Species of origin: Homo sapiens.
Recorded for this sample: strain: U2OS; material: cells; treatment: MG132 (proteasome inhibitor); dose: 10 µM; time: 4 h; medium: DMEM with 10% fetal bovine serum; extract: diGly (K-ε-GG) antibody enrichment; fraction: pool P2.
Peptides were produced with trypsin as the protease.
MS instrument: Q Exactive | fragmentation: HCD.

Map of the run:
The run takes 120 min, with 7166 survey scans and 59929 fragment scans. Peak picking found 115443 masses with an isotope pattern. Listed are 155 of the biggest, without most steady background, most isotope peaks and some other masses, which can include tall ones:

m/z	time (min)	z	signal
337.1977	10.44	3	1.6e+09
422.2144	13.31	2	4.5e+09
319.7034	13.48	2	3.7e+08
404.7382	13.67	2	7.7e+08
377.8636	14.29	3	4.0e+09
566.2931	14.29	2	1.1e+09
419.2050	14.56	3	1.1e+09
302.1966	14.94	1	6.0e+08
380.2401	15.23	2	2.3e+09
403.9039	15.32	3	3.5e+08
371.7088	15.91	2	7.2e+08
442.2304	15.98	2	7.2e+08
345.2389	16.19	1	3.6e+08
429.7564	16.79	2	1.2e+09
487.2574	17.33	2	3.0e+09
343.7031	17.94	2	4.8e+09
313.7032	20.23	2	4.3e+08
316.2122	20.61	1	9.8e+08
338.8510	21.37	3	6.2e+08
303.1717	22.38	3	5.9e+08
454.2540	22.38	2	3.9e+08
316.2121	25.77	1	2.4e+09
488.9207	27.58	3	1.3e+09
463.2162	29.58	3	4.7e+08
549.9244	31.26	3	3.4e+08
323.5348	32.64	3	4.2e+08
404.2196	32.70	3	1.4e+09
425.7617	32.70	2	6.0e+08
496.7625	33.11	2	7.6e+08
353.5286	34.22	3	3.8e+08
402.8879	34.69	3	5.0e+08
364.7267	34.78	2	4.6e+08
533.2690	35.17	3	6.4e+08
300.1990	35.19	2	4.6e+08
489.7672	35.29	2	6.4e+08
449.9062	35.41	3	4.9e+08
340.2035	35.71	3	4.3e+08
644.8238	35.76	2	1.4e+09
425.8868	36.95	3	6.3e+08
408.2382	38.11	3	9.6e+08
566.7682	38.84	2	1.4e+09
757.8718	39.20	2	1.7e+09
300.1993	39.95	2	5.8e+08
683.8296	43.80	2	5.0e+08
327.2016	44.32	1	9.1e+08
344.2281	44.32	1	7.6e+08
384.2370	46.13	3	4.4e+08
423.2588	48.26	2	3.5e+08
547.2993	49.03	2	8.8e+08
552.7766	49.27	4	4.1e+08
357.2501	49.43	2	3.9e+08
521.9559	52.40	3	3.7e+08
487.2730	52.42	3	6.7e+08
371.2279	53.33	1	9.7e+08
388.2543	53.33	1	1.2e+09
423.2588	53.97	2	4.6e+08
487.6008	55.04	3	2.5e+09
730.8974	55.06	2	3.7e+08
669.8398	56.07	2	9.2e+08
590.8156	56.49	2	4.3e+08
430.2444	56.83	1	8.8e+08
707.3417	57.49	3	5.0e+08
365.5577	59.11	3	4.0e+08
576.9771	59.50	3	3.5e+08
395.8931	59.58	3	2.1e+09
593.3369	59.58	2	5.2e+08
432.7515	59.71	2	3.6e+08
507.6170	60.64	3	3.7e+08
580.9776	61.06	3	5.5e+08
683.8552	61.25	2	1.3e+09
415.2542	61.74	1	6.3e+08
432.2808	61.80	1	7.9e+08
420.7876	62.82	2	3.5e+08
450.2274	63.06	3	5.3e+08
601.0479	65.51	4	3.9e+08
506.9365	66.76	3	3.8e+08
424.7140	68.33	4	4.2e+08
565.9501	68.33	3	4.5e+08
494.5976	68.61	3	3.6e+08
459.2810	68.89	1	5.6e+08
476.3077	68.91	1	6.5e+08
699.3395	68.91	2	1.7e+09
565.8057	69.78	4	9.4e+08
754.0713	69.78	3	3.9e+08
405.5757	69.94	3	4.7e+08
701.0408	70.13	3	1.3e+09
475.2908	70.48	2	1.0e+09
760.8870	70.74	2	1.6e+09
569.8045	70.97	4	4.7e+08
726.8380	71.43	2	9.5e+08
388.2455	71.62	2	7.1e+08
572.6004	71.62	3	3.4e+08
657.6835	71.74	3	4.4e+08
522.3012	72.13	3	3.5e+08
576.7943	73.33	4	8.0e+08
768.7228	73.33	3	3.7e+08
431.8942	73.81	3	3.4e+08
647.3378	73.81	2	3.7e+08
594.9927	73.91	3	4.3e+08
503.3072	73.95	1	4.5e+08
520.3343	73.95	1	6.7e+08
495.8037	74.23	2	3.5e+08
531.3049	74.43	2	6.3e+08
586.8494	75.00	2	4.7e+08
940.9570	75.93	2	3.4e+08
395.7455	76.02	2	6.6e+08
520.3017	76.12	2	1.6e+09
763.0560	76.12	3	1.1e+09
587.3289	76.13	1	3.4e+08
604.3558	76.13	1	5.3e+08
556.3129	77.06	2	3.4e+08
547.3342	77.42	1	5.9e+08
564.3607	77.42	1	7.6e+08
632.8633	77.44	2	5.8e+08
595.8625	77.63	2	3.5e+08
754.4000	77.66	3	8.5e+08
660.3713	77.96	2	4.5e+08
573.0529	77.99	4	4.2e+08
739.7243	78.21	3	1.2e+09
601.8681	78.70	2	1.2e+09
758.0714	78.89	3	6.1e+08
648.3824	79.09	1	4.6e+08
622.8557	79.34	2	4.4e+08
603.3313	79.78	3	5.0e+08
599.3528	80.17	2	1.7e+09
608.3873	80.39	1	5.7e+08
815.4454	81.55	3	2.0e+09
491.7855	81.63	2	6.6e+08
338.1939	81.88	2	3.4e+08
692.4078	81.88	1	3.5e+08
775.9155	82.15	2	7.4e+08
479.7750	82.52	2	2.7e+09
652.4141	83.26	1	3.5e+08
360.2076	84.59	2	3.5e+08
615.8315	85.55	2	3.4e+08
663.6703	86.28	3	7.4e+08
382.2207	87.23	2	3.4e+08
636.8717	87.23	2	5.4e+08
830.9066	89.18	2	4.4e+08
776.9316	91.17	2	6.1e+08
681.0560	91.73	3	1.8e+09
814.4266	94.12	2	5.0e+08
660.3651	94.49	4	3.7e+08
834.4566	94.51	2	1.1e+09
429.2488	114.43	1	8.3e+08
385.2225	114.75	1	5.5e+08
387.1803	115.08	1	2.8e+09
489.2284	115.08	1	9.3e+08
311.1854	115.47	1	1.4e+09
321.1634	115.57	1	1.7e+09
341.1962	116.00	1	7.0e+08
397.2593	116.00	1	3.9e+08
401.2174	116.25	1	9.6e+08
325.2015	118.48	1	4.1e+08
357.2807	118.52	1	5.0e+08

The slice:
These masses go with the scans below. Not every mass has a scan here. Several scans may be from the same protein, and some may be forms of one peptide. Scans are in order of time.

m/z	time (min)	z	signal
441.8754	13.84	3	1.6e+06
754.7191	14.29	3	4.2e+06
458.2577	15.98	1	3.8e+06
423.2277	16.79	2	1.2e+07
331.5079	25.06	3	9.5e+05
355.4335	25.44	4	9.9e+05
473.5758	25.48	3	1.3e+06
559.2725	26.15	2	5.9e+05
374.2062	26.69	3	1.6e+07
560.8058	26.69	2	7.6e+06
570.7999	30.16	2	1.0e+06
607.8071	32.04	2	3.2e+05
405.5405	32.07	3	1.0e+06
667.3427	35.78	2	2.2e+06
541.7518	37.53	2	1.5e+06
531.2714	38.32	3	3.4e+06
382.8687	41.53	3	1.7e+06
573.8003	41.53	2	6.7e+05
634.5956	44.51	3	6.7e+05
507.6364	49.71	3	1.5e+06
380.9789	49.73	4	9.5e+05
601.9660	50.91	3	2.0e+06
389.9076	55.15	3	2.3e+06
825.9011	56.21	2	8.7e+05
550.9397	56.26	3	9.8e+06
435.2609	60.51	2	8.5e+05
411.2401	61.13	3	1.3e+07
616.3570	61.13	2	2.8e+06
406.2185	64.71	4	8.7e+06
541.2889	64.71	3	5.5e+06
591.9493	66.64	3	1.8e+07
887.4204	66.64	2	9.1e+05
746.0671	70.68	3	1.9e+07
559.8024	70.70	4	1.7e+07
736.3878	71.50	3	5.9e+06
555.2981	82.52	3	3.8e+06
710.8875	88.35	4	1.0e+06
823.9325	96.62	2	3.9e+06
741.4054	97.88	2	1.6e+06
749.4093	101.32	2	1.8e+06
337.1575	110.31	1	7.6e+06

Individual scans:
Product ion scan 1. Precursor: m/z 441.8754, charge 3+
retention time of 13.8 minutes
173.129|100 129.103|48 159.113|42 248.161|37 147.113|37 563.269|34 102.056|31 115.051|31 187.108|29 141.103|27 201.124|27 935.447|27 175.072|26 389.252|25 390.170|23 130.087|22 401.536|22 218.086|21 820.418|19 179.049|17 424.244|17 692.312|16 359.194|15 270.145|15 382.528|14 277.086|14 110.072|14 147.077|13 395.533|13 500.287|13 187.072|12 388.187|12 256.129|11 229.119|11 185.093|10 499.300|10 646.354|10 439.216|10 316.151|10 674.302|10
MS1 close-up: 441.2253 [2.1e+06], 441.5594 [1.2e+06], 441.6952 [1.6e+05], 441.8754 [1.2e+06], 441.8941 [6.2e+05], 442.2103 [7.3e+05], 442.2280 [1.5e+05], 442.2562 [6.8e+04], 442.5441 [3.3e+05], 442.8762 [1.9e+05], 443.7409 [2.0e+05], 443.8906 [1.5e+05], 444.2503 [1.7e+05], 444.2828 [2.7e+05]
Matched peaks: 147.113 [y(1)], 248.161 [y(2)], 563.269 [y(5)], 692.312 [y(6)], 277.086 [b(2)], 390.170 [b(3)], 129.103 [y(1)-H2O], 130.087 [y(1)-NH3], 359.194 [y(3)-H2O], 674.302 [y(6)-H2O], 102.056 [immonium E]
Assignment: M(+15.99)EIK(+114.04)EGEETK
Conf.: 99%
Lower-ranked matches: none
Protein: DNA repair endonuclease XPF (ERCC4, Q92889)

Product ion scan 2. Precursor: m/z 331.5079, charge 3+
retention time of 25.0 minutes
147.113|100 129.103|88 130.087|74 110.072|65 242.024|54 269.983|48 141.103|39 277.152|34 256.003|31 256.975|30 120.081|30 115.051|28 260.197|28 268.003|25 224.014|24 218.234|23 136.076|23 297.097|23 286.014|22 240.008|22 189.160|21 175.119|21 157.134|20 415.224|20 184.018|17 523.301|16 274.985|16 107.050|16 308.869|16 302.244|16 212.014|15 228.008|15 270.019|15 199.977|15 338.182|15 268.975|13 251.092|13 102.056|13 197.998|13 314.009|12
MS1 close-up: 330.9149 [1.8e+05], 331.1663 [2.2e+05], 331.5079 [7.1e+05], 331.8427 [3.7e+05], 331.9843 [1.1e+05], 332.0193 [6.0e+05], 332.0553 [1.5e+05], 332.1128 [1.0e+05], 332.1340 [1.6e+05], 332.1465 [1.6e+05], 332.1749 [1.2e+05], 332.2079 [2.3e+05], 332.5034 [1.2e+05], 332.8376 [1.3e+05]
Matched peaks: no assignments
Assignment: not identified

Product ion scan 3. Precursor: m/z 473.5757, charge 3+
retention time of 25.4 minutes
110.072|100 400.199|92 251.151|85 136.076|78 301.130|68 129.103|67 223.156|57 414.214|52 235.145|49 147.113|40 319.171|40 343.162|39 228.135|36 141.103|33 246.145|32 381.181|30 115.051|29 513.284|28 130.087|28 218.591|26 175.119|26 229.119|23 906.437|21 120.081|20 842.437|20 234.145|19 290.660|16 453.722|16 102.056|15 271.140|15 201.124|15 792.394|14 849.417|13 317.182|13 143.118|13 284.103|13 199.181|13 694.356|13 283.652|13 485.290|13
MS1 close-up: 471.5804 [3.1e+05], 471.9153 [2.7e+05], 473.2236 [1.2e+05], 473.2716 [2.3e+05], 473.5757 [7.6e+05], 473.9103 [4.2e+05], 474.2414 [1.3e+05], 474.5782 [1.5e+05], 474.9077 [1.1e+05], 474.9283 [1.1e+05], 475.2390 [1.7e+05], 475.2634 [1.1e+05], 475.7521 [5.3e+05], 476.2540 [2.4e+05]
Matched peaks: 147.113 [y(1)], 234.145 [y(2)], 381.181 [y(3)], 694.356 [y(5)], 906.437 [y(7)], 453.722 [y(7)++], 400.199 [b(3)], 513.284 [b(4)], 129.103 [y(1)-H2O], 130.087 [y(1)-NH3], 317.182 [y(3)-CH4SO], 842.437 [y(7)-CH4SO], 235.145 [a(2)], 485.290 [a(4)], 414.214 [int YHL], 110.072 [immonium H], 136.076 [immonium Y]
Assignment: VYHLPDAK(+114.04)M(+15.99)SK
Conf.: 99%
Lower-ranked matches: none
Protein: DNA repair endonuclease XPF (ERCC4, Q92889)

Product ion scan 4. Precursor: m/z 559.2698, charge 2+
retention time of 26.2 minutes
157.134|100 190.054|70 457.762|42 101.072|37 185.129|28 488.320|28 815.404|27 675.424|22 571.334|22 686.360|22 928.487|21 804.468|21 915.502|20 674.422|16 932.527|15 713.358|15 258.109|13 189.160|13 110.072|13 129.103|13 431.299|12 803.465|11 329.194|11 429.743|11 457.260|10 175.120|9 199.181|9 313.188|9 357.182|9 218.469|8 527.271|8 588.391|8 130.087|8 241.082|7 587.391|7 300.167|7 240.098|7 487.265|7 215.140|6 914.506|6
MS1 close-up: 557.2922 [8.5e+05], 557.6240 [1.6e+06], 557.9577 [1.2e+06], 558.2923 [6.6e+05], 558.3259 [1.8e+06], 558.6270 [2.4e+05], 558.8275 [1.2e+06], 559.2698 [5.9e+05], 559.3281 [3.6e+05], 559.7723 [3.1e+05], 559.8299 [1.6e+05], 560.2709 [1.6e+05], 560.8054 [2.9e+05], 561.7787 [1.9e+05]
Matched peaks: 175.120 [y(1)], 329.194 [y(3)], 571.334 [y(4)], 686.360 [y(5)], 815.404 [y(6)], 928.487 [y(7)], 190.054 [b(1)], 527.271 [prec-CH4SO++]
Assignment: (+42.01)-M(+15.99)IEDK(+114.04)GPR
Conf.: 99%
Lower-ranked matches: none
Protein: DENN domain-containing protein 4C (DENND4C, Q5VZ89) (or a close relative)

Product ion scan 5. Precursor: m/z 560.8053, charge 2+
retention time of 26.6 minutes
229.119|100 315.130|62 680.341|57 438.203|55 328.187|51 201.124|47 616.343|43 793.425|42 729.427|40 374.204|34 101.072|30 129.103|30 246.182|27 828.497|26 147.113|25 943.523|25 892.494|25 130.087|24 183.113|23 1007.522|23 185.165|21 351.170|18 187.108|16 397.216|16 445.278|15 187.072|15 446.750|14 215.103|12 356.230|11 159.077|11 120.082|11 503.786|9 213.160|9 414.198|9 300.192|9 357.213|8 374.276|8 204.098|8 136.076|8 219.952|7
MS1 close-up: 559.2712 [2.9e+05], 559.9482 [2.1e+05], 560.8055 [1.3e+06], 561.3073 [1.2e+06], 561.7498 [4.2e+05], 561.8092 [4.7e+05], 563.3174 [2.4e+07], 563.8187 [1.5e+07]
Matched peaks: 147.113 [y(1)], 351.170 [y(3)], 438.203 [y(4)], 680.341 [y(5)], 793.425 [y(6)], 397.216 [y(6)++], 892.494 [y(7)], 446.750 [y(7)++], 1007.522 [y(8)], 229.119 [b(2)], 328.187 [b(3)], 129.103 [y(1)-H2O], 130.087 [y(1)-NH3], 374.204 [y(4)-CH4SO], 616.343 [y(5)-CH4SO], 729.427 [y(6)-CH4SO], 828.497 [y(7)-CH4SO], 943.523 [y(8)-CH4SO], 201.124 [a(2)], 300.192 [a(3)], 185.165 [int VL-CO], 187.108 [int DV-CO], 213.160 [int VL], 215.103 [int DV], 356.230 [int LK(+114.04)]
Assignment: IDVLK(+114.04)SGM(+15.99)K
Conf.: 99%
Lower-ranked matches: none
Protein: DENN domain-containing protein 4C (DENND4C, Q5VZ89)

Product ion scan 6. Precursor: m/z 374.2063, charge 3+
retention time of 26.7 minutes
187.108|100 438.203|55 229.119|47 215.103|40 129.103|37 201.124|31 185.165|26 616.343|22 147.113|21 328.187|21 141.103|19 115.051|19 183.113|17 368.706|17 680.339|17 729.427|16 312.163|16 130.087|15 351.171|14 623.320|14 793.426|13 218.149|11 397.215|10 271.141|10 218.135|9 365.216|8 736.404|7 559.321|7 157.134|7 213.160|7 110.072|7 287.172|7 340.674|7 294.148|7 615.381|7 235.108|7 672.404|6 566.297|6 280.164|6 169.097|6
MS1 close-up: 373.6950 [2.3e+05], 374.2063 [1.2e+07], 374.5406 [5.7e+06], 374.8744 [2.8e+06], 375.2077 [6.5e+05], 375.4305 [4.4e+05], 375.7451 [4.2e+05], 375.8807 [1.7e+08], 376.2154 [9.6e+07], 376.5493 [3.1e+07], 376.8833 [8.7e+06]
The same neutral mass as scan 5, in a different charge state and at about the same time. The peaks in common include that scan's b(2), b(3), y(1), y(3), y(4), y(5), y(6) and y(6)++.
Matched peaks: 147.113 [y(1)], 294.148 [y(2)], 351.171 [y(3)], 438.203 [y(4)], 680.339 [y(5)], 340.674 [y(5)++], 793.426 [y(6)], 397.215 [y(6)++], 229.119 [b(2)], 328.187 [b(3)], 129.103 [y(1)-H2O], 130.087 [y(1)-NH3], 287.172 [y(3)-CH4SO], 616.343 [y(5)-CH4SO], 729.427 [y(6)-CH4SO], 365.216 [y(6)-CH4SO++], 201.124 [a(2)]
Assignment: IDVLK(+114.04)SGM(+15.99)K
Conf.: 99%
Lower-ranked matches: none
Protein: DENN domain-containing protein 4C (DENND4C, Q5VZ89)

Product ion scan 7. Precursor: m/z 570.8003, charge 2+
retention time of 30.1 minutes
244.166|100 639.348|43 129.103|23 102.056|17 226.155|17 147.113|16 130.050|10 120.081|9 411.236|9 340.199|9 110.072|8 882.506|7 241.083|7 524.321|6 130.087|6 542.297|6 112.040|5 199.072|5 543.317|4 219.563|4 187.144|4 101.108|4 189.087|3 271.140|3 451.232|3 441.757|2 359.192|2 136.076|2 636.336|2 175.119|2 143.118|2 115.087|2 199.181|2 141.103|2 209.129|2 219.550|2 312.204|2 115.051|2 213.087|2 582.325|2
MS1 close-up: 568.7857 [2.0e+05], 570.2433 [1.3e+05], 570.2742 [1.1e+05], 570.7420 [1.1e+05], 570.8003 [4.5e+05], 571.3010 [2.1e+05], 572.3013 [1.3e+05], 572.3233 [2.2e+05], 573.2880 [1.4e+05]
Matched peaks: 147.113 [y(1)], 244.166 [y(2)], 359.192 [y(3)], 543.317 [y(5)], 882.506 [y(7)], 441.757 [y(7)++], 130.050 [b(1)], 129.103 [y(1)-H2O], 130.087 [y(1)-NH3], 226.155 [y(2)-H2O], 241.083 [b(2)-H2O], 102.056 [a(1)], 213.087 [int DP], 312.204 [int PK(+114.04)-CO], 340.199 [int PK(+114.04)], 411.236 [int PK(+114.04)A], 524.321 [int PK(+114.04)AI], 542.297 [int K(+114.04)AID], 639.348 [int PK(+114.04)AID], 101.108 [immonium K]
Assignment: (+42.01)-SEPK(+114.04)AIDPK
Conf.: 99%
Lower-ranked matches: none
Protein: Protein phosphatase 3 catalytic subunit alpha (PPP3CA, Q08209)

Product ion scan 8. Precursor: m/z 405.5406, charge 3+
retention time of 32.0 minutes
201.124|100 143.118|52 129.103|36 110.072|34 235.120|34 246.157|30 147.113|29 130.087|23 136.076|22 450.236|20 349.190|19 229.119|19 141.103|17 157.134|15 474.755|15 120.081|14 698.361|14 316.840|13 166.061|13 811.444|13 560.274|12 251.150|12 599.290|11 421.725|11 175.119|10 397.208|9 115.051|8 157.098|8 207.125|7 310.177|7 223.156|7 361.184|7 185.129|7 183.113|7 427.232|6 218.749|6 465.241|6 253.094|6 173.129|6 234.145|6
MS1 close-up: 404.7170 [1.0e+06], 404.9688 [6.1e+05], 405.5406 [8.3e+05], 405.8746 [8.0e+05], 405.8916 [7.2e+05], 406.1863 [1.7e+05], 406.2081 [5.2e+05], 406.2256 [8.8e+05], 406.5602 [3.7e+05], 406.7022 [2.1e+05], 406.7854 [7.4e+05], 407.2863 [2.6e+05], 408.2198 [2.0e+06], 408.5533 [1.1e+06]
Matched peaks: 147.113 [y(1)], 310.177 [y(2)], 397.208 [y(3)], 560.274 [y(4)], 450.236 [y(6)++], 229.119 [b(2)], 129.103 [y(1)-H2O], 130.087 [y(1)-NH3], 201.124 [a(2)], 427.232 [int SPK(+114.04)], 136.076 [immonium Y]
Assignment: DLSPK(+114.04)YSYK
Conf.: 99%
Lower-ranked matches: none
Protein: DENN domain-containing protein 4C (DENND4C, Q5VZ89)
Probable co-eluting peptide: GIPHLVTHDAR, charge 3, m/z 405.89; its peaks: 175.119 [y(1)], 246.157 [y(2)], 361.184 [y(3)], 599.290 [y(5)], 698.361 [y(6)], 811.444 [y(7)]

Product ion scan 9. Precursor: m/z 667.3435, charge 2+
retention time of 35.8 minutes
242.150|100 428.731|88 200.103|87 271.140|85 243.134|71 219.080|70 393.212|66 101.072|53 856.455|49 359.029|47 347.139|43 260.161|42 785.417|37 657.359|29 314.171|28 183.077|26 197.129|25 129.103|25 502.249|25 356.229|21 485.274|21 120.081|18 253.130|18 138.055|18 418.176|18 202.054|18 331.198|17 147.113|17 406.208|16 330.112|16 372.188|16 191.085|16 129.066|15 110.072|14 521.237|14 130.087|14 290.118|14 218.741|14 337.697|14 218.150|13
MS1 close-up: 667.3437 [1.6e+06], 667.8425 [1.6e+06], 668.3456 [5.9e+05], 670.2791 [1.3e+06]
Matched peaks: 260.161 [y(2)], 331.198 [y(3)], 356.229 [b(2)], 485.274 [b(3)], 657.359 [b(5)], 785.417 [b(6)], 393.212 [b(6)++], 856.455 [b(7)], 428.731 [b(7)++], 502.249 [b(8)++], 242.150 [y(2)-H2O], 243.134 [y(2)-NH3], 314.171 [y(3)-NH3], 271.140 [int AQA], 290.118 [int AM(+15.99)A], 347.139 [int QAM(+15.99)], 372.188 [int TAQA], 418.176 [int AQAM(+15.99)], 101.072 [immonium Q]
Assignment: IK(+114.04)ETAQAM(+15.99)AQL
Conf.: 99%
Lower-ranked matches: none
Protein: Exostosin-2 (EXT2, Q93063)

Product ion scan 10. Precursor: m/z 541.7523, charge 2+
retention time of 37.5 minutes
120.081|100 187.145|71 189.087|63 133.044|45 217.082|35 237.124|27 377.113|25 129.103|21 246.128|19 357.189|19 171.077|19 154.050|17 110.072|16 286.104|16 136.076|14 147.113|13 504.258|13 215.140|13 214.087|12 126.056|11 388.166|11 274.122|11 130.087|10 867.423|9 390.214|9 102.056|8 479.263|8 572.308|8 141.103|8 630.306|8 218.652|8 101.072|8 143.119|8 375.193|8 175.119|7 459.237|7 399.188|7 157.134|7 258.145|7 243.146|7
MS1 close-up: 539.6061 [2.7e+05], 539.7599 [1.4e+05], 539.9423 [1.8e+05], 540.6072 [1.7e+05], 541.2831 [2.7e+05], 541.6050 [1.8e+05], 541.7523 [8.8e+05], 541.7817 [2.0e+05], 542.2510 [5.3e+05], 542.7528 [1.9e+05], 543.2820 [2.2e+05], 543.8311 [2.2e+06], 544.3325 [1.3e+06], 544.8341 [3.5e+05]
Matched peaks: 237.124 [y(2)], 479.263 [y(3)], 217.082 [b(2)], 377.113 [b(3)], 189.087 [a(2)], 388.166 [int C(+57.02)IN], 504.258 [int NK(+114.04)F], 630.306 [int C(+57.02)INK(+114.04)], 102.056 [immonium E], 120.081 [immonium F], 133.044 [immonium C(cam)]
Assignment: SEC(+57.02)INK(+114.04)FA
Conf.: 98%
Lower-ranked matches: none
Protein: Exostosin-2 (EXT2, Q93063)

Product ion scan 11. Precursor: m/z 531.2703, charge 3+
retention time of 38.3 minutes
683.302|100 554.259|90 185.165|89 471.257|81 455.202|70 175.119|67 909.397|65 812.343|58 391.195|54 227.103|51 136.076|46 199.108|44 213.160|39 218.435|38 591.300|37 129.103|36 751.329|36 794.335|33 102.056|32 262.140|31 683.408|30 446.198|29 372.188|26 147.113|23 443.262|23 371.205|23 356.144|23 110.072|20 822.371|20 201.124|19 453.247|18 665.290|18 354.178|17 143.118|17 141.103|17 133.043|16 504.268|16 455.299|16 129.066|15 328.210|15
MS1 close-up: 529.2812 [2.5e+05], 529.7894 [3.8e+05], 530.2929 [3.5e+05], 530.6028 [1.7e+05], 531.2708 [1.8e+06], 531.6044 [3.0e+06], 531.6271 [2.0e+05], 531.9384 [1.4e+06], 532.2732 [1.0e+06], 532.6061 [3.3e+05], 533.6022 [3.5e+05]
Matched peaks: 175.119 [y(1)], 391.195 [y(3)], 554.259 [y(4)], 683.302 [y(5)], 812.343 [y(6)], 909.397 [y(7)], 455.202 [y(7)++], 213.160 [b(2)], 455.299 [b(3)], 683.408 [b(5)], 665.290 [y(5)-H2O], 794.335 [y(6)-H2O], 446.198 [y(7)-H2O++], 185.165 [a(2)], 199.108 [int PE-CO], 227.103 [int PE], 354.178 [int K(+114.04)E-H2O], 356.144 [int PEE], 372.188 [int K(+114.04)E], 453.247 [int VK(+114.04)E-H2O], 471.257 [int VK(+114.04)E], 102.056 [immonium E], 136.076 [immonium Y]
Assignment: LVK(+114.04)EVPEEYSER
Conf.: 99%
Lower-ranked matches: none
Protein: G protein-coupled receptor kinase 6 (GRK6, P43250)

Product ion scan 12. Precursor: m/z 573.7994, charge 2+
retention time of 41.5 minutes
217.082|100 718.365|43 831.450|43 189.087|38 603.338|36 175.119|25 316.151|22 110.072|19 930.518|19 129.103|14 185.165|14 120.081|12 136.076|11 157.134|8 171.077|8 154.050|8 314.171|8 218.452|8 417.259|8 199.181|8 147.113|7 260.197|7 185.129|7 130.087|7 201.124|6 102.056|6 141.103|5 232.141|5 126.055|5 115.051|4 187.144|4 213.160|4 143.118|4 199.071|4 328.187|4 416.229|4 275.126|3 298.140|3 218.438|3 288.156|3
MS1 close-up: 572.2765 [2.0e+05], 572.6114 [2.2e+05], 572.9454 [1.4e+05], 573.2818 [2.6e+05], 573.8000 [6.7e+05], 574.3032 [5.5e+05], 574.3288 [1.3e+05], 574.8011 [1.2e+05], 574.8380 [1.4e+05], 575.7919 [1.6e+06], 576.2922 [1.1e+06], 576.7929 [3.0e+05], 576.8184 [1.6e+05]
Matched peaks: 175.119 [y(1)], 417.259 [y(2)], 603.338 [y(3)], 718.365 [y(4)], 831.450 [y(5)], 416.229 [y(5)++], 930.518 [y(6)], 217.082 [b(2)], 316.151 [b(3)], 199.071 [b(2)-H2O], 298.140 [b(3)-H2O], 189.087 [a(2)], 288.156 [a(3)], 185.165 [int VL-CO], 213.160 [int VL], 328.187 [int VLD], 102.056 [immonium E]
Assignment: SEVLDWK(+114.04)R
Conf.: 99%
Lower-ranked matches: none
Protein: Exostosin-2 (EXT2, Q93063)

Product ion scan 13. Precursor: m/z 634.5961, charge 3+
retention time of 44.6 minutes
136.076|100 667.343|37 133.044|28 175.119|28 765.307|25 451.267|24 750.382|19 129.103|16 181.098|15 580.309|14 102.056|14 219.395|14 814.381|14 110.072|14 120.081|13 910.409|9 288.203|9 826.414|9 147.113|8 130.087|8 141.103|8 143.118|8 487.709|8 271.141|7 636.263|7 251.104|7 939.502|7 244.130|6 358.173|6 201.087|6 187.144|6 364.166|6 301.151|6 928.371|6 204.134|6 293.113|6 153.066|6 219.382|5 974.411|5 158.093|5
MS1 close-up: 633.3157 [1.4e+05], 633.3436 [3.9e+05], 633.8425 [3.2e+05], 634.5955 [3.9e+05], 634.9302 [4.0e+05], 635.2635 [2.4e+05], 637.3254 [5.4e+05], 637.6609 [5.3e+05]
Matched peaks: 175.119 [y(1)], 288.203 [y(2)], 451.267 [y(3)], 580.309 [y(4)], 667.343 [y(5)], 814.381 [y(6)], 974.411 [y(7)], 487.709 [y(7)++], 358.173 [b(2)], 636.263 [b(4)], 765.307 [b(5)], 928.371 [b(6)], 158.093 [y(1)-NH3], 750.382 [y(6)-CH4SO], 910.409 [y(7)-CH4SO], 293.113 [int YE], 102.056 [immonium E], 133.044 [immonium C(cam)], 136.076 [immonium Y]
Assignment: K(+114.04)DDYEYC(+57.02)M(+15.99)SEYLR
Conf.: 99%
Lower-ranked matches: none
Protein: Geranylgeranyl transferase type-2 subunit beta (RABGGTB, P53611)

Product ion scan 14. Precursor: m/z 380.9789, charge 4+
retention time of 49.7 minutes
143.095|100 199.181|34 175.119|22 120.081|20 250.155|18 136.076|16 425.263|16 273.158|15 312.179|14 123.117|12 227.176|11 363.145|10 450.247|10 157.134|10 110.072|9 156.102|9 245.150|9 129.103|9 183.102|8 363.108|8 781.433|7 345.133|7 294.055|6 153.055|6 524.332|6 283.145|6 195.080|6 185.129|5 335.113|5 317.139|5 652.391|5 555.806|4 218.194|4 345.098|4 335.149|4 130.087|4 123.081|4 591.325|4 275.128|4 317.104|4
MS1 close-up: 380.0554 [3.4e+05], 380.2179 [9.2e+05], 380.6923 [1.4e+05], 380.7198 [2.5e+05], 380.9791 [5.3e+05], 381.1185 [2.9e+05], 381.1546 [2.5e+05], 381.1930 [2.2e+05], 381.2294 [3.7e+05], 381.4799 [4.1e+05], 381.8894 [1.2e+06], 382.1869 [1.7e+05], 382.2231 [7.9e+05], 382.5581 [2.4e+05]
Matched peaks: 175.119 [y(1)], 312.179 [y(2)], 425.263 [y(3)], 524.332 [y(4)], 652.391 [y(5)], 781.433 [y(6)], 555.806 [y(8)++], 591.325 [y(9)++], 227.176 [b(2)], 199.181 [a(2)], 110.072 [immonium H]
Assignment: LLLASK(+114.04)EQVLHR
Conf.: 99%
Lower-ranked matches: none
Protein: E3 ubiquitin-protein ligase RNF10 (RNF10, Q8N5U6)

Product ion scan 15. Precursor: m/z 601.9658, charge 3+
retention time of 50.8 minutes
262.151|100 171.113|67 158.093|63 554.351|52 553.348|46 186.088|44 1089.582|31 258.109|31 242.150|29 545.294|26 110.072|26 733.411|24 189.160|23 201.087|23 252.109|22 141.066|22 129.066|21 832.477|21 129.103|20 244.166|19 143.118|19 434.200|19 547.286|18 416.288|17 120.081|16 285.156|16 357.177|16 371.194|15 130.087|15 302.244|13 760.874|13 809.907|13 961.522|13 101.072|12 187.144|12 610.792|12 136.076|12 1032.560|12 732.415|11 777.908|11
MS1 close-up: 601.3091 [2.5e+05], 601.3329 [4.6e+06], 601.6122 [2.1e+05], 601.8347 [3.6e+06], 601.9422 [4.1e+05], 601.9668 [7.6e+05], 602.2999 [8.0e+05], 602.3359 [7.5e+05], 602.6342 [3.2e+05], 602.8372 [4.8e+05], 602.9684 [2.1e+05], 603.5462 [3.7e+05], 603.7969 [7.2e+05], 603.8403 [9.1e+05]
Matched peaks: 262.151 [y(2)], 434.200 [y(4)], 547.286 [y(5)], 610.792 [y(10)++], 809.907 [y(13)++], 186.088 [b(2)], 285.156 [b(3)], 777.908 [y(13)-CH4SO++], 158.093 [a(2)], 110.072 [immonium H], 120.081 [immonium F]
Assignment: NAVGK(+114.04)HFELM(+15.99)IGDSR
Conf.: 90%
Lower-ranked matches: none
Protein: Transcription elongation factor, mitochondrial (TEFM, Q96QE5)

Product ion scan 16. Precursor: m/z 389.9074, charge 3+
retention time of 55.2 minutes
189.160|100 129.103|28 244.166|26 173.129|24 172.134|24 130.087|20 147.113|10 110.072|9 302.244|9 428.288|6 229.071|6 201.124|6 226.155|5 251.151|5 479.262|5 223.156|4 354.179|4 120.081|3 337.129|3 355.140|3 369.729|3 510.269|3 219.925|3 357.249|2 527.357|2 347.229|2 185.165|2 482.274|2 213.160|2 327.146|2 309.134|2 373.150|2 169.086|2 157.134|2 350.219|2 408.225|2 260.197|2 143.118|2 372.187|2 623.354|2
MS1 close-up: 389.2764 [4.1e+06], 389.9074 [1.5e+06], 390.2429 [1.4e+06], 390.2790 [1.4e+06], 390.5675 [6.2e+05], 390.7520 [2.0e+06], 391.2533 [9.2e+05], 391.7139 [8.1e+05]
Matched peaks: 147.113 [y(1)], 244.166 [y(2)], 357.249 [y(3)], 428.288 [y(4)], 527.357 [y(5)], 372.187 [b(2)], 129.103 [y(1)-H2O], 130.087 [y(1)-NH3], 226.155 [y(2)-H2O], 354.179 [b(2)-H2O], 510.269 [b(4)-H2O], 623.354 [b(5)-H2O]
Assignment: EK(+114.04)GVLVALPK
Conf.: 99%
Lower-ranked matches: none
Protein: E3 ubiquitin-protein ligase RNF10 (RNF10, Q8N5U6)

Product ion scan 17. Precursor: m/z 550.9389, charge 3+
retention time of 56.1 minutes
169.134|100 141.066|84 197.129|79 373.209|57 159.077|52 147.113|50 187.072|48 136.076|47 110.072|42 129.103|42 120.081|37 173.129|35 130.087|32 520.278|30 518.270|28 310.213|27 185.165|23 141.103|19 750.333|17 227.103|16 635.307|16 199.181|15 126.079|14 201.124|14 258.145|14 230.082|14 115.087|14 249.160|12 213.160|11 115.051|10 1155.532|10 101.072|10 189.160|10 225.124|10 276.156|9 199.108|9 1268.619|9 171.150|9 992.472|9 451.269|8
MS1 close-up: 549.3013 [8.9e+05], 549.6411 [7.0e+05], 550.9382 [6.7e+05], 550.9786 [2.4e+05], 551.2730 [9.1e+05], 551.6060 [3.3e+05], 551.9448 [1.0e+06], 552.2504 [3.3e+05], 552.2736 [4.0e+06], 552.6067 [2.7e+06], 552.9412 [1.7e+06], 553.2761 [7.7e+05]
Matched peaks: 147.113 [y(1)], 276.156 [y(2)], 373.209 [y(3)], 520.278 [y(4)], 635.307 [y(5)], 750.333 [y(6)], 992.472 [y(7)], 1155.532 [y(8)], 1268.619 [y(9)], 187.072 [b(2)], 129.103 [y(1)-H2O], 130.087 [y(1)-NH3], 258.145 [y(2)-H2O], 159.077 [a(2)], 169.134 [int PV-CO], 185.165 [int VL-CO], 197.129 [int PV], 199.108 [int PE-CO], 213.160 [int VL], 227.103 [int PE], 310.213 [int PVL], 120.081 [immonium F], 136.076 [immonium Y]
Assignment: ADPVLYK(+114.04)DDFPEK
Conf.: 99%
Lower-ranked matches: none
Protein: Exostosin-2 (EXT2, Q93063)

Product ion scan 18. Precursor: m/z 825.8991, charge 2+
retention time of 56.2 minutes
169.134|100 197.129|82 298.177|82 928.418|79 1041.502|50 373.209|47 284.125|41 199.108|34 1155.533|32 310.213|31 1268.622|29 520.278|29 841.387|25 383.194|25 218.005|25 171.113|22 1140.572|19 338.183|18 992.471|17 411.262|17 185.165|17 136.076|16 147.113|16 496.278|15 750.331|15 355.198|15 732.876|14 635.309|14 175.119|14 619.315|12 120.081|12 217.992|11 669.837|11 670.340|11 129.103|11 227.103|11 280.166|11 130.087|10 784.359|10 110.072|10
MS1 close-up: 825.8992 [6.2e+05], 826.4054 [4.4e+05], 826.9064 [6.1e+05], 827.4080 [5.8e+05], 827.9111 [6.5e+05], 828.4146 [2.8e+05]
The same neutral mass as scan 17, at another charge and at about the same time. Shared peaks include scan 17's y(1), y(3), y(4), y(5), y(6), y(7), y(8) and y(9).
Matched peaks: 147.113 [y(1)], 373.209 [y(3)], 520.278 [y(4)], 635.309 [y(5)], 750.331 [y(6)], 992.471 [y(7)], 1155.533 [y(8)], 1268.622 [y(9)], 732.876 [y(11)++], 284.125 [b(3)], 383.194 [b(4)], 496.278 [b(5)], 129.103 [y(1)-H2O], 130.087 [y(1)-NH3], 355.198 [y(3)-H2O], 310.213 [int PVL], 120.081 [immonium F], 136.076 [immonium Y]
Assignment: ADPVLYK(+114.04)DDFPEK
Conf.: 90%
Lower-ranked matches: none
Protein: Exostosin-2 (EXT2, Q93063)

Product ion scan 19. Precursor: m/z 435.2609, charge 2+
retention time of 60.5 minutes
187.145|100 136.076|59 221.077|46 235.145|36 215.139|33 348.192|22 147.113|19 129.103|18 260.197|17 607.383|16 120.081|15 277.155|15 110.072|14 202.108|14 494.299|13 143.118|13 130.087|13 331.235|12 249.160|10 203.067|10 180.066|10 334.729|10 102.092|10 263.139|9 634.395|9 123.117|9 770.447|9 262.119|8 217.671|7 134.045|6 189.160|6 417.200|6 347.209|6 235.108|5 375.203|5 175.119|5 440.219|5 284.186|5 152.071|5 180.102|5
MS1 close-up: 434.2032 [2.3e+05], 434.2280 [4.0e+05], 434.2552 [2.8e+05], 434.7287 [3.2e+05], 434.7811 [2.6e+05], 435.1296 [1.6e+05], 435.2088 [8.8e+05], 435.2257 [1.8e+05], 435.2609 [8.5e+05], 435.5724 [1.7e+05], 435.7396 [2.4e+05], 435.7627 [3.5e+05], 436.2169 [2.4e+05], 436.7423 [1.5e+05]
Matched peaks: 147.113 [y(1)], 260.197 [y(2)], 331.235 [y(3)], 494.299 [y(4)], 607.383 [y(5)], 770.447 [y(6)], 263.139 [b(2)], 129.103 [y(1)-H2O], 130.087 [y(1)-NH3], 235.145 [a(2)], 348.192 [int IYA], 440.219 [int YIY], 136.076 [immonium Y]
Assignment: VYIYALK
Conf.: 95%
Lower-ranked matches: none
Protein: Exostosin-2 (EXT2, Q93063)

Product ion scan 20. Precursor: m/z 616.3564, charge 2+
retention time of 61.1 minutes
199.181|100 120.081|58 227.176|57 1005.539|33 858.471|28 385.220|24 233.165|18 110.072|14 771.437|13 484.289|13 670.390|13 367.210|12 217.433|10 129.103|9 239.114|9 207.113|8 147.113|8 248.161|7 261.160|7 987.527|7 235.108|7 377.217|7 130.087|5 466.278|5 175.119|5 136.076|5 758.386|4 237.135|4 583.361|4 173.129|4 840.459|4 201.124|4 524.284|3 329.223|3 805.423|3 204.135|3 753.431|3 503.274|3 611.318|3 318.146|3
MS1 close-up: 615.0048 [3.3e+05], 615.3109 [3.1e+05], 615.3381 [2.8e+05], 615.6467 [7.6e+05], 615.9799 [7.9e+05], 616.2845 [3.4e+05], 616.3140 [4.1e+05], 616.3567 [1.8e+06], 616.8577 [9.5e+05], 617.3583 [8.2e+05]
Matched peaks: 147.113 [y(1)], 248.161 [y(2)], 385.220 [y(3)], 484.289 [y(4)], 583.361 [y(5)], 670.390 [y(6)], 771.437 [y(7)], 858.471 [y(8)], 1005.539 [y(9)], 503.274 [y(9)++], 227.176 [b(2)], 129.103 [y(1)-H2O], 130.087 [y(1)-NH3], 367.210 [y(3)-H2O], 466.278 [y(4)-H2O], 753.431 [y(7)-H2O], 377.217 [y(7)-H2O++], 840.459 [y(8)-H2O], 987.527 [y(9)-H2O], 199.181 [a(2)], 207.113 [int FS-CO], 233.165 [int LF-CO], 235.108 [int FS], 237.135 [int VH], 239.114 [int HT], 261.160 [int LF], 110.072 [immonium H], 120.081 [immonium F]
Assignment: LLFSTSVVHTK
Conf.: 99%
Lower-ranked matches: none
Protein: E3 ubiquitin-protein ligase RNF10 (RNF10, Q8N5U6)

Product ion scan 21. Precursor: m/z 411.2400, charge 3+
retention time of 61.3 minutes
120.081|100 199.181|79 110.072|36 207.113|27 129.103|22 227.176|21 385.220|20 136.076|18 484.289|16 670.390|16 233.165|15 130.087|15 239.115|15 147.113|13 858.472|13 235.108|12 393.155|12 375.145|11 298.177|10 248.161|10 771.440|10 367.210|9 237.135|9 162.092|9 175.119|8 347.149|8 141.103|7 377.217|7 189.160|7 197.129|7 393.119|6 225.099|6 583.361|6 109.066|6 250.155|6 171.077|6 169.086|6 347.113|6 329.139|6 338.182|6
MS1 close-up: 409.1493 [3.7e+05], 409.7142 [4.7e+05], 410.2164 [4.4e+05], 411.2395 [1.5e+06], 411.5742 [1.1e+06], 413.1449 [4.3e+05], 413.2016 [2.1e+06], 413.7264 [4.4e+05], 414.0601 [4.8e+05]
The same neutral mass as scan 20, in a different charge state and at about the same time. The peaks in common include scan 20's y(1), y(2), y(3), y(4), y(5), y(6), y(7) and y(8).
Matched peaks: 147.113 [y(1)], 248.161 [y(2)], 385.220 [y(3)], 484.289 [y(4)], 583.361 [y(5)], 670.390 [y(6)], 771.440 [y(7)], 858.472 [y(8)], 227.176 [b(2)], 129.103 [y(1)-H2O], 130.087 [y(1)-NH3], 367.210 [y(3)-H2O], 377.217 [y(7)-H2O++], 199.181 [a(2)], 207.113 [int FS-CO], 235.108 [int FS], 237.135 [int VH], 239.115 [int HT], 338.182 [int VHT], 110.072 [immonium H], 120.081 [immonium F]
Assignment: LLFSTSVVHTK
Conf.: 99%
Lower-ranked matches: none
Protein: E3 ubiquitin-protein ligase RNF10 (RNF10, Q8N5U6)

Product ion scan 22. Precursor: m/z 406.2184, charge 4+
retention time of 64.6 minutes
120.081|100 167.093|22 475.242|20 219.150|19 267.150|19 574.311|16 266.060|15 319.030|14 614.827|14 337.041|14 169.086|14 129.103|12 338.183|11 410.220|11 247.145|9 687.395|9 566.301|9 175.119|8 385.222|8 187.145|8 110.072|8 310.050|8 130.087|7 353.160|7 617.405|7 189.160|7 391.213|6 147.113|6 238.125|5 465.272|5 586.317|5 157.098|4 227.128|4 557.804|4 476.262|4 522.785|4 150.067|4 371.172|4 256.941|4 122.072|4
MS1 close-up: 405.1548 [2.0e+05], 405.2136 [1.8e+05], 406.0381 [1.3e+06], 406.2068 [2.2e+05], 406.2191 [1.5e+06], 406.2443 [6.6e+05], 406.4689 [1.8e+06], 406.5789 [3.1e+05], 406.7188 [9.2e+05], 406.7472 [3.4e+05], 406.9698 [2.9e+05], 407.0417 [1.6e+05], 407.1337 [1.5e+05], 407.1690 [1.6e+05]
Matched peaks: 175.119 [y(1)], 338.183 [y(2)], 475.242 [y(3)], 238.125 [y(3)++], 574.311 [y(4)], 687.395 [y(5)], 465.272 [y(6)++], 522.785 [y(7)++], 566.301 [y(8)++], 614.827 [y(9)++], 410.220 [y(9)+++], 247.145 [b(2)], 219.150 [a(2)], 110.072 [immonium H], 120.081 [immonium F]
Assignment: VFFPSDK(+114.04)IVHYR
Conf.: 99%
Lower-ranked matches: none
Protein: Transcription elongation factor, mitochondrial (TEFM, Q96QE5)

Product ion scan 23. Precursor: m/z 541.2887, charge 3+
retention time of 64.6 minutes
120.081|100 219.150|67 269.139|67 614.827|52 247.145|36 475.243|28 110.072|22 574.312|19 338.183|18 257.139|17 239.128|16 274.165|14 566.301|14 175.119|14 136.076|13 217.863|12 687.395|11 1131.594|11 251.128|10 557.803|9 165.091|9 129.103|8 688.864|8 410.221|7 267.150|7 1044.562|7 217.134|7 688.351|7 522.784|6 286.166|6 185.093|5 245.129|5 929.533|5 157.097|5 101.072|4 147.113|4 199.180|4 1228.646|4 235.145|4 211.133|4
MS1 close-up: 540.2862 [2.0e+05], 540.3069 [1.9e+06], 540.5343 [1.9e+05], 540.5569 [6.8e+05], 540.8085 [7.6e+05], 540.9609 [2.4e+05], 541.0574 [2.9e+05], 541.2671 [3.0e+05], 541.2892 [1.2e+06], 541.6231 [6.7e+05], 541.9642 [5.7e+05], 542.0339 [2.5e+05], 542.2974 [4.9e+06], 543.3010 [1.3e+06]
The same neutral mass as scan 22, at another charge and at about the same time. Recurring here: scan 22's y(2), y(3), y(4), y(5), y(7)++, y(8)++, y(9)++ and y(9)+++.
Matched peaks: 175.119 [y(1)], 338.183 [y(2)], 475.243 [y(3)], 574.312 [y(4)], 687.395 [y(5)], 929.533 [y(6)], 1044.562 [y(7)], 522.784 [y(7)++], 1131.594 [y(8)], 566.301 [y(8)++], 1228.646 [y(9)], 614.827 [y(9)++], 410.221 [y(9)+++], 247.145 [b(2)], 219.150 [a(2)], 157.097 [int PS-CO], 185.093 [int PS], 217.134 [int FP-CO], 245.129 [int FP], 110.072 [immonium H], 120.081 [immonium F], 136.076 [immonium Y]
Assignment: VFFPSDK(+114.04)IVHYR
Conf.: 99%
Lower-ranked matches: none
Protein: Transcription elongation factor, mitochondrial (TEFM, Q96QE5)

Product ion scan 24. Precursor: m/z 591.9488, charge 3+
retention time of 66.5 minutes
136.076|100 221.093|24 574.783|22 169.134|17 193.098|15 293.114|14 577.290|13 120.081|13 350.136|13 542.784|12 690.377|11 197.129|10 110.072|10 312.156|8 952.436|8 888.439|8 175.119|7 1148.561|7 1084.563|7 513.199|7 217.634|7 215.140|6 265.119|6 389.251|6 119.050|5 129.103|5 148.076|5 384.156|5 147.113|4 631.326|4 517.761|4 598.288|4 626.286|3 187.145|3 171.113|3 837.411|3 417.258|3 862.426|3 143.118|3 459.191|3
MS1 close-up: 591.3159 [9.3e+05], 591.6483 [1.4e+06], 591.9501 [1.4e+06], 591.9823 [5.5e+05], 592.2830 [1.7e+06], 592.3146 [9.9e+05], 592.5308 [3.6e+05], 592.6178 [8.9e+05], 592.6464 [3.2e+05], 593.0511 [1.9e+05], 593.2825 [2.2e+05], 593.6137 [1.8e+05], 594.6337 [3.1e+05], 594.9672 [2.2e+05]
Matched peaks: 175.119 [y(1)], 417.258 [y(2)], 577.290 [y(3)], 690.377 [y(4)], 837.411 [y(5)], 952.436 [y(6)], 1148.561 [y(8)], 574.783 [y(8)++], 631.326 [y(9)++], 221.093 [b(2)], 384.156 [b(3)], 513.199 [b(4)], 626.286 [b(5)], 888.439 [y(6)-CH4SO], 1084.563 [y(8)-CH4SO], 542.784 [y(8)-CH4SO++], 193.098 [a(2)], 598.288 [a(5)], 169.134 [int PV-CO], 197.129 [int PV], 265.119 [int YE-CO], 293.114 [int YE], 312.156 [int PVD], 350.136 [int GYE], 459.191 [int PVDM(+15.99)], 136.076 [immonium Y]
Assignment: YGYEIPVDM(+15.99)LC(+57.02)K(+114.04)R
Conf.: 99%
Lower-ranked matches: none
Protein: Proteasome subunit alpha type-6 (PSMA6, P60900)

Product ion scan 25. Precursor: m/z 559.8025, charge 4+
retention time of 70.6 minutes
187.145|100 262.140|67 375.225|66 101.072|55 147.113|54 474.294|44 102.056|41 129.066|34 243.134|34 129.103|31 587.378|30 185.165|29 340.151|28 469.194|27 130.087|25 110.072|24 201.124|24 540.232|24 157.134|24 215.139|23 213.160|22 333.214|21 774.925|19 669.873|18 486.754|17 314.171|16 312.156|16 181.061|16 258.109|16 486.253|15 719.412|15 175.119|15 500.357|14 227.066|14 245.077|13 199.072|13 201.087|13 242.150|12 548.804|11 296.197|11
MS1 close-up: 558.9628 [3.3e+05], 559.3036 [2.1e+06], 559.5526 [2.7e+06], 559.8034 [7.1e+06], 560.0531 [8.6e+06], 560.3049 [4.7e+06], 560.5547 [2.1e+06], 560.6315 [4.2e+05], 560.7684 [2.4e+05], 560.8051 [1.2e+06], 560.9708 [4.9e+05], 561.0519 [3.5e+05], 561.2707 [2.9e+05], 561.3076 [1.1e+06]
Matched peaks: 147.113 [y(1)], 262.140 [y(2)], 375.225 [y(3)], 474.294 [y(4)], 587.378 [y(5)], 548.804 [y(10)++], 669.873 [y(11)++], 719.412 [y(12)++], 245.077 [b(2)], 129.103 [y(1)-H2O], 130.087 [y(1)-NH3], 774.925 [y(13)-NH3++], 227.066 [b(2)-H2O], 340.151 [b(3)-H2O], 469.194 [b(4)-H2O], 540.232 [b(5)-H2O], 102.056 [a(1)], 185.165 [int VL-CO], 201.087 [int EA], 213.160 [int VL], 215.139 [int LE-CO], 242.150 [int LQ], 243.134 [int LE], 314.171 [int LEA], 101.072 [immonium Q], 110.072 [immonium H]
Assignment: EDLEALQVK(+114.04)HGESVLVLDK
Conf.: 99%
Lower-ranked matches: none
Protein: Exostosin-2 (EXT2, Q93063)

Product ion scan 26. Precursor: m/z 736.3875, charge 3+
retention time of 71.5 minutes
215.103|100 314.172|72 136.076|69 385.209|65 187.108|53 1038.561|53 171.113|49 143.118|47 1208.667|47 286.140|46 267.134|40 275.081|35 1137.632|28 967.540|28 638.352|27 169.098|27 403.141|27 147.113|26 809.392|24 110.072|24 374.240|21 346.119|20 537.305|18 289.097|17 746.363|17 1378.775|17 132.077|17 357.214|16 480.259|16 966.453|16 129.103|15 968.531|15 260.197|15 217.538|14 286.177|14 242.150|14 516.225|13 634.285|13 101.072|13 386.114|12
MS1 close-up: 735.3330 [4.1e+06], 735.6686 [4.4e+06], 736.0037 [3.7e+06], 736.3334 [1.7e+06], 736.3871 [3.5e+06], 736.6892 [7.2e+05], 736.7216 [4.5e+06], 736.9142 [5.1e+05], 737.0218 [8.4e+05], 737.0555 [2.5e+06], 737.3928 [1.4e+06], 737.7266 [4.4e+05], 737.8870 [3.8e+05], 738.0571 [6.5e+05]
Matched peaks: 147.113 [y(1)], 260.197 [y(2)], 374.240 [y(3)], 537.305 [y(4)], 638.352 [y(5)], 1038.561 [y(8)], 1137.632 [y(9)], 1208.667 [y(10)], 1378.775 [y(12)], 215.103 [b(2)], 314.172 [b(3)], 385.209 [b(4)], 129.103 [y(1)-H2O], 357.214 [y(3)-NH3], 187.108 [a(2)], 286.177 [a(3)], 143.118 [int VA-CO], 171.113 [int VA], 242.150 [int AGI], 275.081 [int NC(+57.02)], 286.140 [int DVA], 289.097 [int C(+57.02)AG], 346.119 [int NC(+57.02)A], 403.141 [int NC(+57.02)AG], 136.076 [immonium Y]
Assignment: VDVAVNC(+57.02)AGIAVASK(+114.04)TYNLK
Conf.: 99%
Lower-ranked matches: none
Protein: 3-hydroxyacyl-CoA dehydrogenase type-2 (HSD17B10, Q99714)

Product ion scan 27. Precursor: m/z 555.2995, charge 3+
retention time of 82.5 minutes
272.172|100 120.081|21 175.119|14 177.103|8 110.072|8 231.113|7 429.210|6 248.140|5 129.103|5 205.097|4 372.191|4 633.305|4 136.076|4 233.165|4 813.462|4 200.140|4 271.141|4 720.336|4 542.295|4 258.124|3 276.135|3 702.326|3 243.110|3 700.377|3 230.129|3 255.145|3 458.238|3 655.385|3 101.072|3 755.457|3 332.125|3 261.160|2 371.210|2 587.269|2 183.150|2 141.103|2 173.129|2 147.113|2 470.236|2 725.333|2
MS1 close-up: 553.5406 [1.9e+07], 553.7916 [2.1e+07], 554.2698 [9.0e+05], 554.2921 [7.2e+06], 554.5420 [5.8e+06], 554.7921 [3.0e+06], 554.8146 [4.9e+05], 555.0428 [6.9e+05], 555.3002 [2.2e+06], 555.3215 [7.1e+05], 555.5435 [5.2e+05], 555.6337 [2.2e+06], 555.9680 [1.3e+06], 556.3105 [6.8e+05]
Matched peaks: 175.119 [y(1)], 272.172 [y(2)], 458.238 [y(4)], 700.377 [y(5)], 813.462 [y(6)], 276.135 [b(2)], 255.145 [y(2)-NH3], 258.124 [b(2)-H2O], 371.210 [b(3)-H2O], 372.191 [b(3)-NH3], 633.305 [b(5)-H2O], 720.336 [b(6)-H2O], 101.072 [a(1)], 248.140 [a(2)], 233.165 [int FL-CO], 261.160 [int FL], 429.210 [int K(+114.04)AD], 542.295 [int LK(+114.04)AD], 120.081 [immonium F]
Assignment: QFLFDSILK(+114.04)ADPR
Conf.: 99%
Lower-ranked matches: none
Protein: Transcription elongation factor, mitochondrial (TEFM, Q96QE5)

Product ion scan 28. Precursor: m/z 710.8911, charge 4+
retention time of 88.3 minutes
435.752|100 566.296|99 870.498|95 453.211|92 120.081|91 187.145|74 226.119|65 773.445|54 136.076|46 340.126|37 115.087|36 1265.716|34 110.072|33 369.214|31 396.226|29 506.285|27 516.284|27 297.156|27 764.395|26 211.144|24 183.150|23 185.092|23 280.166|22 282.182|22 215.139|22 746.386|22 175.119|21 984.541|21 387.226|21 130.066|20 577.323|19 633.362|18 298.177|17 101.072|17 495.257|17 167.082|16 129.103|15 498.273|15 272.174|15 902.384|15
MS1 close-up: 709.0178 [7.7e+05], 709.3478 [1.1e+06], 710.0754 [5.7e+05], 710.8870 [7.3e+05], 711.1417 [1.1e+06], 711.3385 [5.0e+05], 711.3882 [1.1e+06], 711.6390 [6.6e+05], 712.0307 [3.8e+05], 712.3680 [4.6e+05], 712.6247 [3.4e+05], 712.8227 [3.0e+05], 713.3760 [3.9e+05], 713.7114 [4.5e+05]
Matched peaks: 175.119 [y(1)], 272.174 [y(2)], 506.285 [y(4)], 577.323 [y(5)], 773.445 [y(7)], 387.226 [y(7)++], 870.498 [y(8)], 435.752 [y(8)++], 984.541 [y(9)], 1265.716 [y(12)], 633.362 [y(12)++], 340.126 [b(3)], 453.211 [b(4)], 566.296 [b(5)], 764.395 [b(7)], 495.257 [b(9)++], 746.386 [b(7)-H2O], 167.082 [int PS-H2O], 183.150 [int IP-CO], 185.092 [int PS], 211.144 [int IP], 226.119 [int PQ], 280.166 [int PSI-H2O], 282.182 [int PLA], 297.156 [int PQA], 298.177 [int PSI], 369.214 [int APSI], 396.226 [int PLAN], 516.284 [int PSIAF], 101.072 [immonium Q], 110.072 [immonium H], 120.081 [immonium F]
Assignment: DSHLIPTPQAPSIAFPLANPPVAPHPR
Conf.: 90%
Lower-ranked matches: none
Protein: DNA topoisomerase 2-binding protein 1 (TOPBP1, Q92547)

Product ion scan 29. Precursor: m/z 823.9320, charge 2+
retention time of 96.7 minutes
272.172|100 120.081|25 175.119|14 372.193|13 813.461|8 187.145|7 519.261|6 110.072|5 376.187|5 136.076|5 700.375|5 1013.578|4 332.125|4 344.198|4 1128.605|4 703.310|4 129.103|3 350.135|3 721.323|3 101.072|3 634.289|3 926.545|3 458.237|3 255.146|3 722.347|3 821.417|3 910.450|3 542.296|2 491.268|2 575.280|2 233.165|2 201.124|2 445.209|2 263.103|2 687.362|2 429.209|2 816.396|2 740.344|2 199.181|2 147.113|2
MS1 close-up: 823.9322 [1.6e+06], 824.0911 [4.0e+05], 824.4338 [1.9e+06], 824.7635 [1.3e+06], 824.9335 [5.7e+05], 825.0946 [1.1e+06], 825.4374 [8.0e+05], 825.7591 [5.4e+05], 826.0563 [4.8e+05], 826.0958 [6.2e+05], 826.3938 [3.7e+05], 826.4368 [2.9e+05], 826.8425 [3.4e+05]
Compared with scan 27, this peptide measures about 17.03 Da lighter. Recurring here: that scan's y(1), y(2), y(4), y(5) and y(6).
Matched peaks: 175.119 [y(1)], 272.172 [y(2)], 458.237 [y(4)], 700.375 [y(5)], 813.461 [y(6)], 926.545 [y(7)], 1013.578 [y(8)], 1128.605 [y(9)], 372.193 [b(3)], 519.261 [b(4)], 634.289 [b(5)], 721.323 [b(6)], 255.146 [y(2)-NH3], 703.310 [b(6)-H2O], 816.396 [b(7)-H2O], 344.198 [a(3)], 491.268 [a(4)], 201.124 [int SI], 263.103 [int FD], 332.125 [int FDS-H2O], 350.135 [int FDS], 376.187 [int LFD], 429.209 [int K(+114.04)AD], 542.296 [int LK(+114.04)AD], 101.072 [immonium Q], 120.081 [immonium F]
Assignment: (-17.03)-QFLFDSILK(+114.04)ADPR
Conf.: 99%
Lower-ranked matches: none
Protein: Transcription elongation factor, mitochondrial (TEFM, Q96QE5)

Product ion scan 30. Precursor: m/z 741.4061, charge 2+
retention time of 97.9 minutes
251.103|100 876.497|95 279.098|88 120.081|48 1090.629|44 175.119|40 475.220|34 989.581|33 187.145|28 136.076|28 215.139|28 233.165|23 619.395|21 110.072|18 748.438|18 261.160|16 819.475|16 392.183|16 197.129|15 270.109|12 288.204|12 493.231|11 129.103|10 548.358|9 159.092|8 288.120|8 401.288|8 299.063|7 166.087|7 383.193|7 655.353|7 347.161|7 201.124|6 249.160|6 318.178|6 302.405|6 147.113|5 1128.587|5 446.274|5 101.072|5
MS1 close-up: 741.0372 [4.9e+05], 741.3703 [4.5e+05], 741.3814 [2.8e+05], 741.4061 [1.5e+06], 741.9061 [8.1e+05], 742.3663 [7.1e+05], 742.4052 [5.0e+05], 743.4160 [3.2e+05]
Matched peaks: 175.119 [y(1)], 288.204 [y(2)], 401.288 [y(3)], 548.358 [y(4)], 619.395 [y(5)], 748.438 [y(6)], 819.475 [y(7)], 876.497 [y(8)], 989.581 [y(9)], 1090.629 [y(10)], 279.098 [b(2)], 392.183 [b(3)], 493.231 [b(4)], 475.220 [b(4)-H2O], 251.103 [a(2)], 187.145 [int IT-CO], 197.129 [int IT-H2O], 215.139 [int IT], 233.165 [int FL-CO], 261.160 [int FL], 120.081 [immonium F], 136.076 [immonium Y]
Assignment: DYITLGAEAFLLR
Conf.: 99%
Lower-ranked matches: none
Protein: DNA repair endonuclease XPF (ERCC4, Q92889)

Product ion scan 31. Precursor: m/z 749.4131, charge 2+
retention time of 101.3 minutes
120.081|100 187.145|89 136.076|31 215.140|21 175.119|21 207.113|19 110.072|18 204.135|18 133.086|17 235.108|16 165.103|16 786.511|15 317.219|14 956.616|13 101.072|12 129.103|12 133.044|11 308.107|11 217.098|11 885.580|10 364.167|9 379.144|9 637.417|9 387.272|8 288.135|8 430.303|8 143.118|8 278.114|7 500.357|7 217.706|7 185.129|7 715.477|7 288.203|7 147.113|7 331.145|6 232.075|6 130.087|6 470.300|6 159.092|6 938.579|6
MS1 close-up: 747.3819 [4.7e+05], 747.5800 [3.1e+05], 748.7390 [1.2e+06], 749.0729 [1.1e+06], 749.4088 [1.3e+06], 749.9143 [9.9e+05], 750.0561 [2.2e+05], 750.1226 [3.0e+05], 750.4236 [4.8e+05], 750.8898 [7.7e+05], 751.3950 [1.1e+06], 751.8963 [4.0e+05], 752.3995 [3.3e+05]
Matched peaks: 147.113 [y(1)], 204.135 [y(2)], 317.219 [y(3)], 430.303 [y(4)], 715.477 [y(7)], 786.511 [y(8)], 885.580 [y(9)], 956.616 [y(10)], 235.108 [b(2)], 129.103 [y(1)-H2O], 130.087 [y(1)-NH3], 470.300 [y(10)-NH3++], 217.098 [b(2)-H2O], 364.167 [b(3)-H2O], 207.113 [a(2)], 185.129 [int LA], 187.145 [int TL-CO], 215.140 [int TL], 232.075 [int C(+57.02)A], 308.107 [int FC(+57.02)], 331.145 [int C(+57.02)AV], 379.144 [int FC(+57.02)A], 120.081 [immonium F], 133.044 [immonium C(cam)]
Assignment: FSFC(+57.02)AVATLALLGK
Conf.: 99%
Lower-ranked matches: none
Protein: Geranylgeranyl transferase type-2 subunit beta (RABGGTB, P53611)

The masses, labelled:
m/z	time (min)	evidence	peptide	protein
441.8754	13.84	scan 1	M(+15.99)EIK(+114.04)EGEETK	ERCC4
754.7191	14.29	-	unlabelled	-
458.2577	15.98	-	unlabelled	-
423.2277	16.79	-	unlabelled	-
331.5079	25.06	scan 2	unlabelled	-
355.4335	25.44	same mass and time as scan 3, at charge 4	VYHLPDAK(+114.04)M(+15.99)SK	ERCC4
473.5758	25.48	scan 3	VYHLPDAK(+114.04)M(+15.99)SK	ERCC4
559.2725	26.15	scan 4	(+42.01)-M(+15.99)IEDK(+114.04)GPR	DENND4C (or a close relative)
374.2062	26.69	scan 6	IDVLK(+114.04)SGM(+15.99)K	DENND4C
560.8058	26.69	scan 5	IDVLK(+114.04)SGM(+15.99)K	DENND4C
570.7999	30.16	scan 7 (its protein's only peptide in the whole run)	(+42.01)-SEPK(+114.04)AIDPK	PPP3CA (rests on one peptide)
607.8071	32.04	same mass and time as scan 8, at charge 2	DLSPK(+114.04)YSYK	DENND4C
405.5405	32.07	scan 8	DLSPK(+114.04)YSYK	DENND4C
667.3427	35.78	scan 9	IK(+114.04)ETAQAM(+15.99)AQL	EXT2
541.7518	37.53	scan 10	SEC(+57.02)INK(+114.04)FA	EXT2
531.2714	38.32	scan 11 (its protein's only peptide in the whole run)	LVK(+114.04)EVPEEYSER	GRK6 (rests on one peptide)
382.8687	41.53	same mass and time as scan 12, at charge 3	SEVLDWK(+114.04)R	EXT2
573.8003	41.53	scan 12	SEVLDWK(+114.04)R	EXT2
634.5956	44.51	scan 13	K(+114.04)DDYEYC(+57.02)M(+15.99)SEYLR	RABGGTB
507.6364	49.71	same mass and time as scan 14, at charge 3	LLLASK(+114.04)EQVLHR	RNF10
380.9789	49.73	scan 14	LLLASK(+114.04)EQVLHR	RNF10
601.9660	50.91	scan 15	NAVGK(+114.04)HFELM(+15.99)IGDSR	TEFM
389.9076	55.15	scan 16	EK(+114.04)GVLVALPK	RNF10
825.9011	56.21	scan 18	ADPVLYK(+114.04)DDFPEK	EXT2
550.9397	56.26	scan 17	ADPVLYK(+114.04)DDFPEK	EXT2
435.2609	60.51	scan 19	VYIYALK	EXT2
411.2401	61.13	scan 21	LLFSTSVVHTK	RNF10
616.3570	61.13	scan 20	LLFSTSVVHTK	RNF10
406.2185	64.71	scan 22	VFFPSDK(+114.04)IVHYR	TEFM
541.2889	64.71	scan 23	VFFPSDK(+114.04)IVHYR	TEFM
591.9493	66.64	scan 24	YGYEIPVDM(+15.99)LC(+57.02)K(+114.04)R	PSMA6
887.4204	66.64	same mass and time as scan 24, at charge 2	YGYEIPVDM(+15.99)LC(+57.02)K(+114.04)R	PSMA6
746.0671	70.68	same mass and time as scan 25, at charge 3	EDLEALQVK(+114.04)HGESVLVLDK	EXT2
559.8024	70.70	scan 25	EDLEALQVK(+114.04)HGESVLVLDK	EXT2
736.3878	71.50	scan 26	VDVAVNC(+57.02)AGIAVASK(+114.04)TYNLK	HSD17B10
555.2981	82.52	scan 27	QFLFDSILK(+114.04)ADPR	TEFM
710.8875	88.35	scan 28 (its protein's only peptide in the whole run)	DSHLIPTPQAPSIAFPLANPPVAPHPR	TOPBP1 (rests on one peptide)
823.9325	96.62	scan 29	(-17.03)-QFLFDSILK(+114.04)ADPR	TEFM
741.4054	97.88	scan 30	DYITLGAEAFLLR	ERCC4
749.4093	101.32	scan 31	FSFC(+57.02)AVATLALLGK	RABGGTB
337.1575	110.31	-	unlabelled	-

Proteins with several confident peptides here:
- Scans 1, 3 and 30: 3 peptides of DNA repair endonuclease XPF (ERCC4, Q92889). These scans cover residues 343-353, 361-370 and 422-434 of its 916 residues.
- Scans 4, 5, 6 and 8: 3 peptides of DENN domain-containing protein 4C (DENND4C, Q5VZ89). These scans cover residues 1-8, 701-709 and 1359-1367 of its 1909 residues. 1 of the peptides could also come from a close relative.
- Scans 9, 10, 12, 17, 18, 19 and 25: 6 peptides of Exostosin-2 (EXT2, Q93063). These scans cover residues 106-112, 167-177, 267-285, 353-360, 674-681 and 696-708 of its 718 residues.
- Scans 13 and 31: 2 peptides of Geranylgeranyl transferase type-2 subunit beta (RABGGTB, P53611). These scans cover residues 34-46 and 145-158 of its 331 residues.
- Scans 14, 16, 20 and 21: 3 peptides of E3 ubiquitin-protein ligase RNF10 (RNF10, Q8N5U6). These scans cover residues 300-309, 332-343 and 801-811 of its 811 residues.
- Scans 15, 22, 23, 27 and 29: 3 peptides of Transcription elongation factor, mitochondrial (TEFM, Q96QE5). These scans cover residues 279-293 and 302-326 of its 360 residues.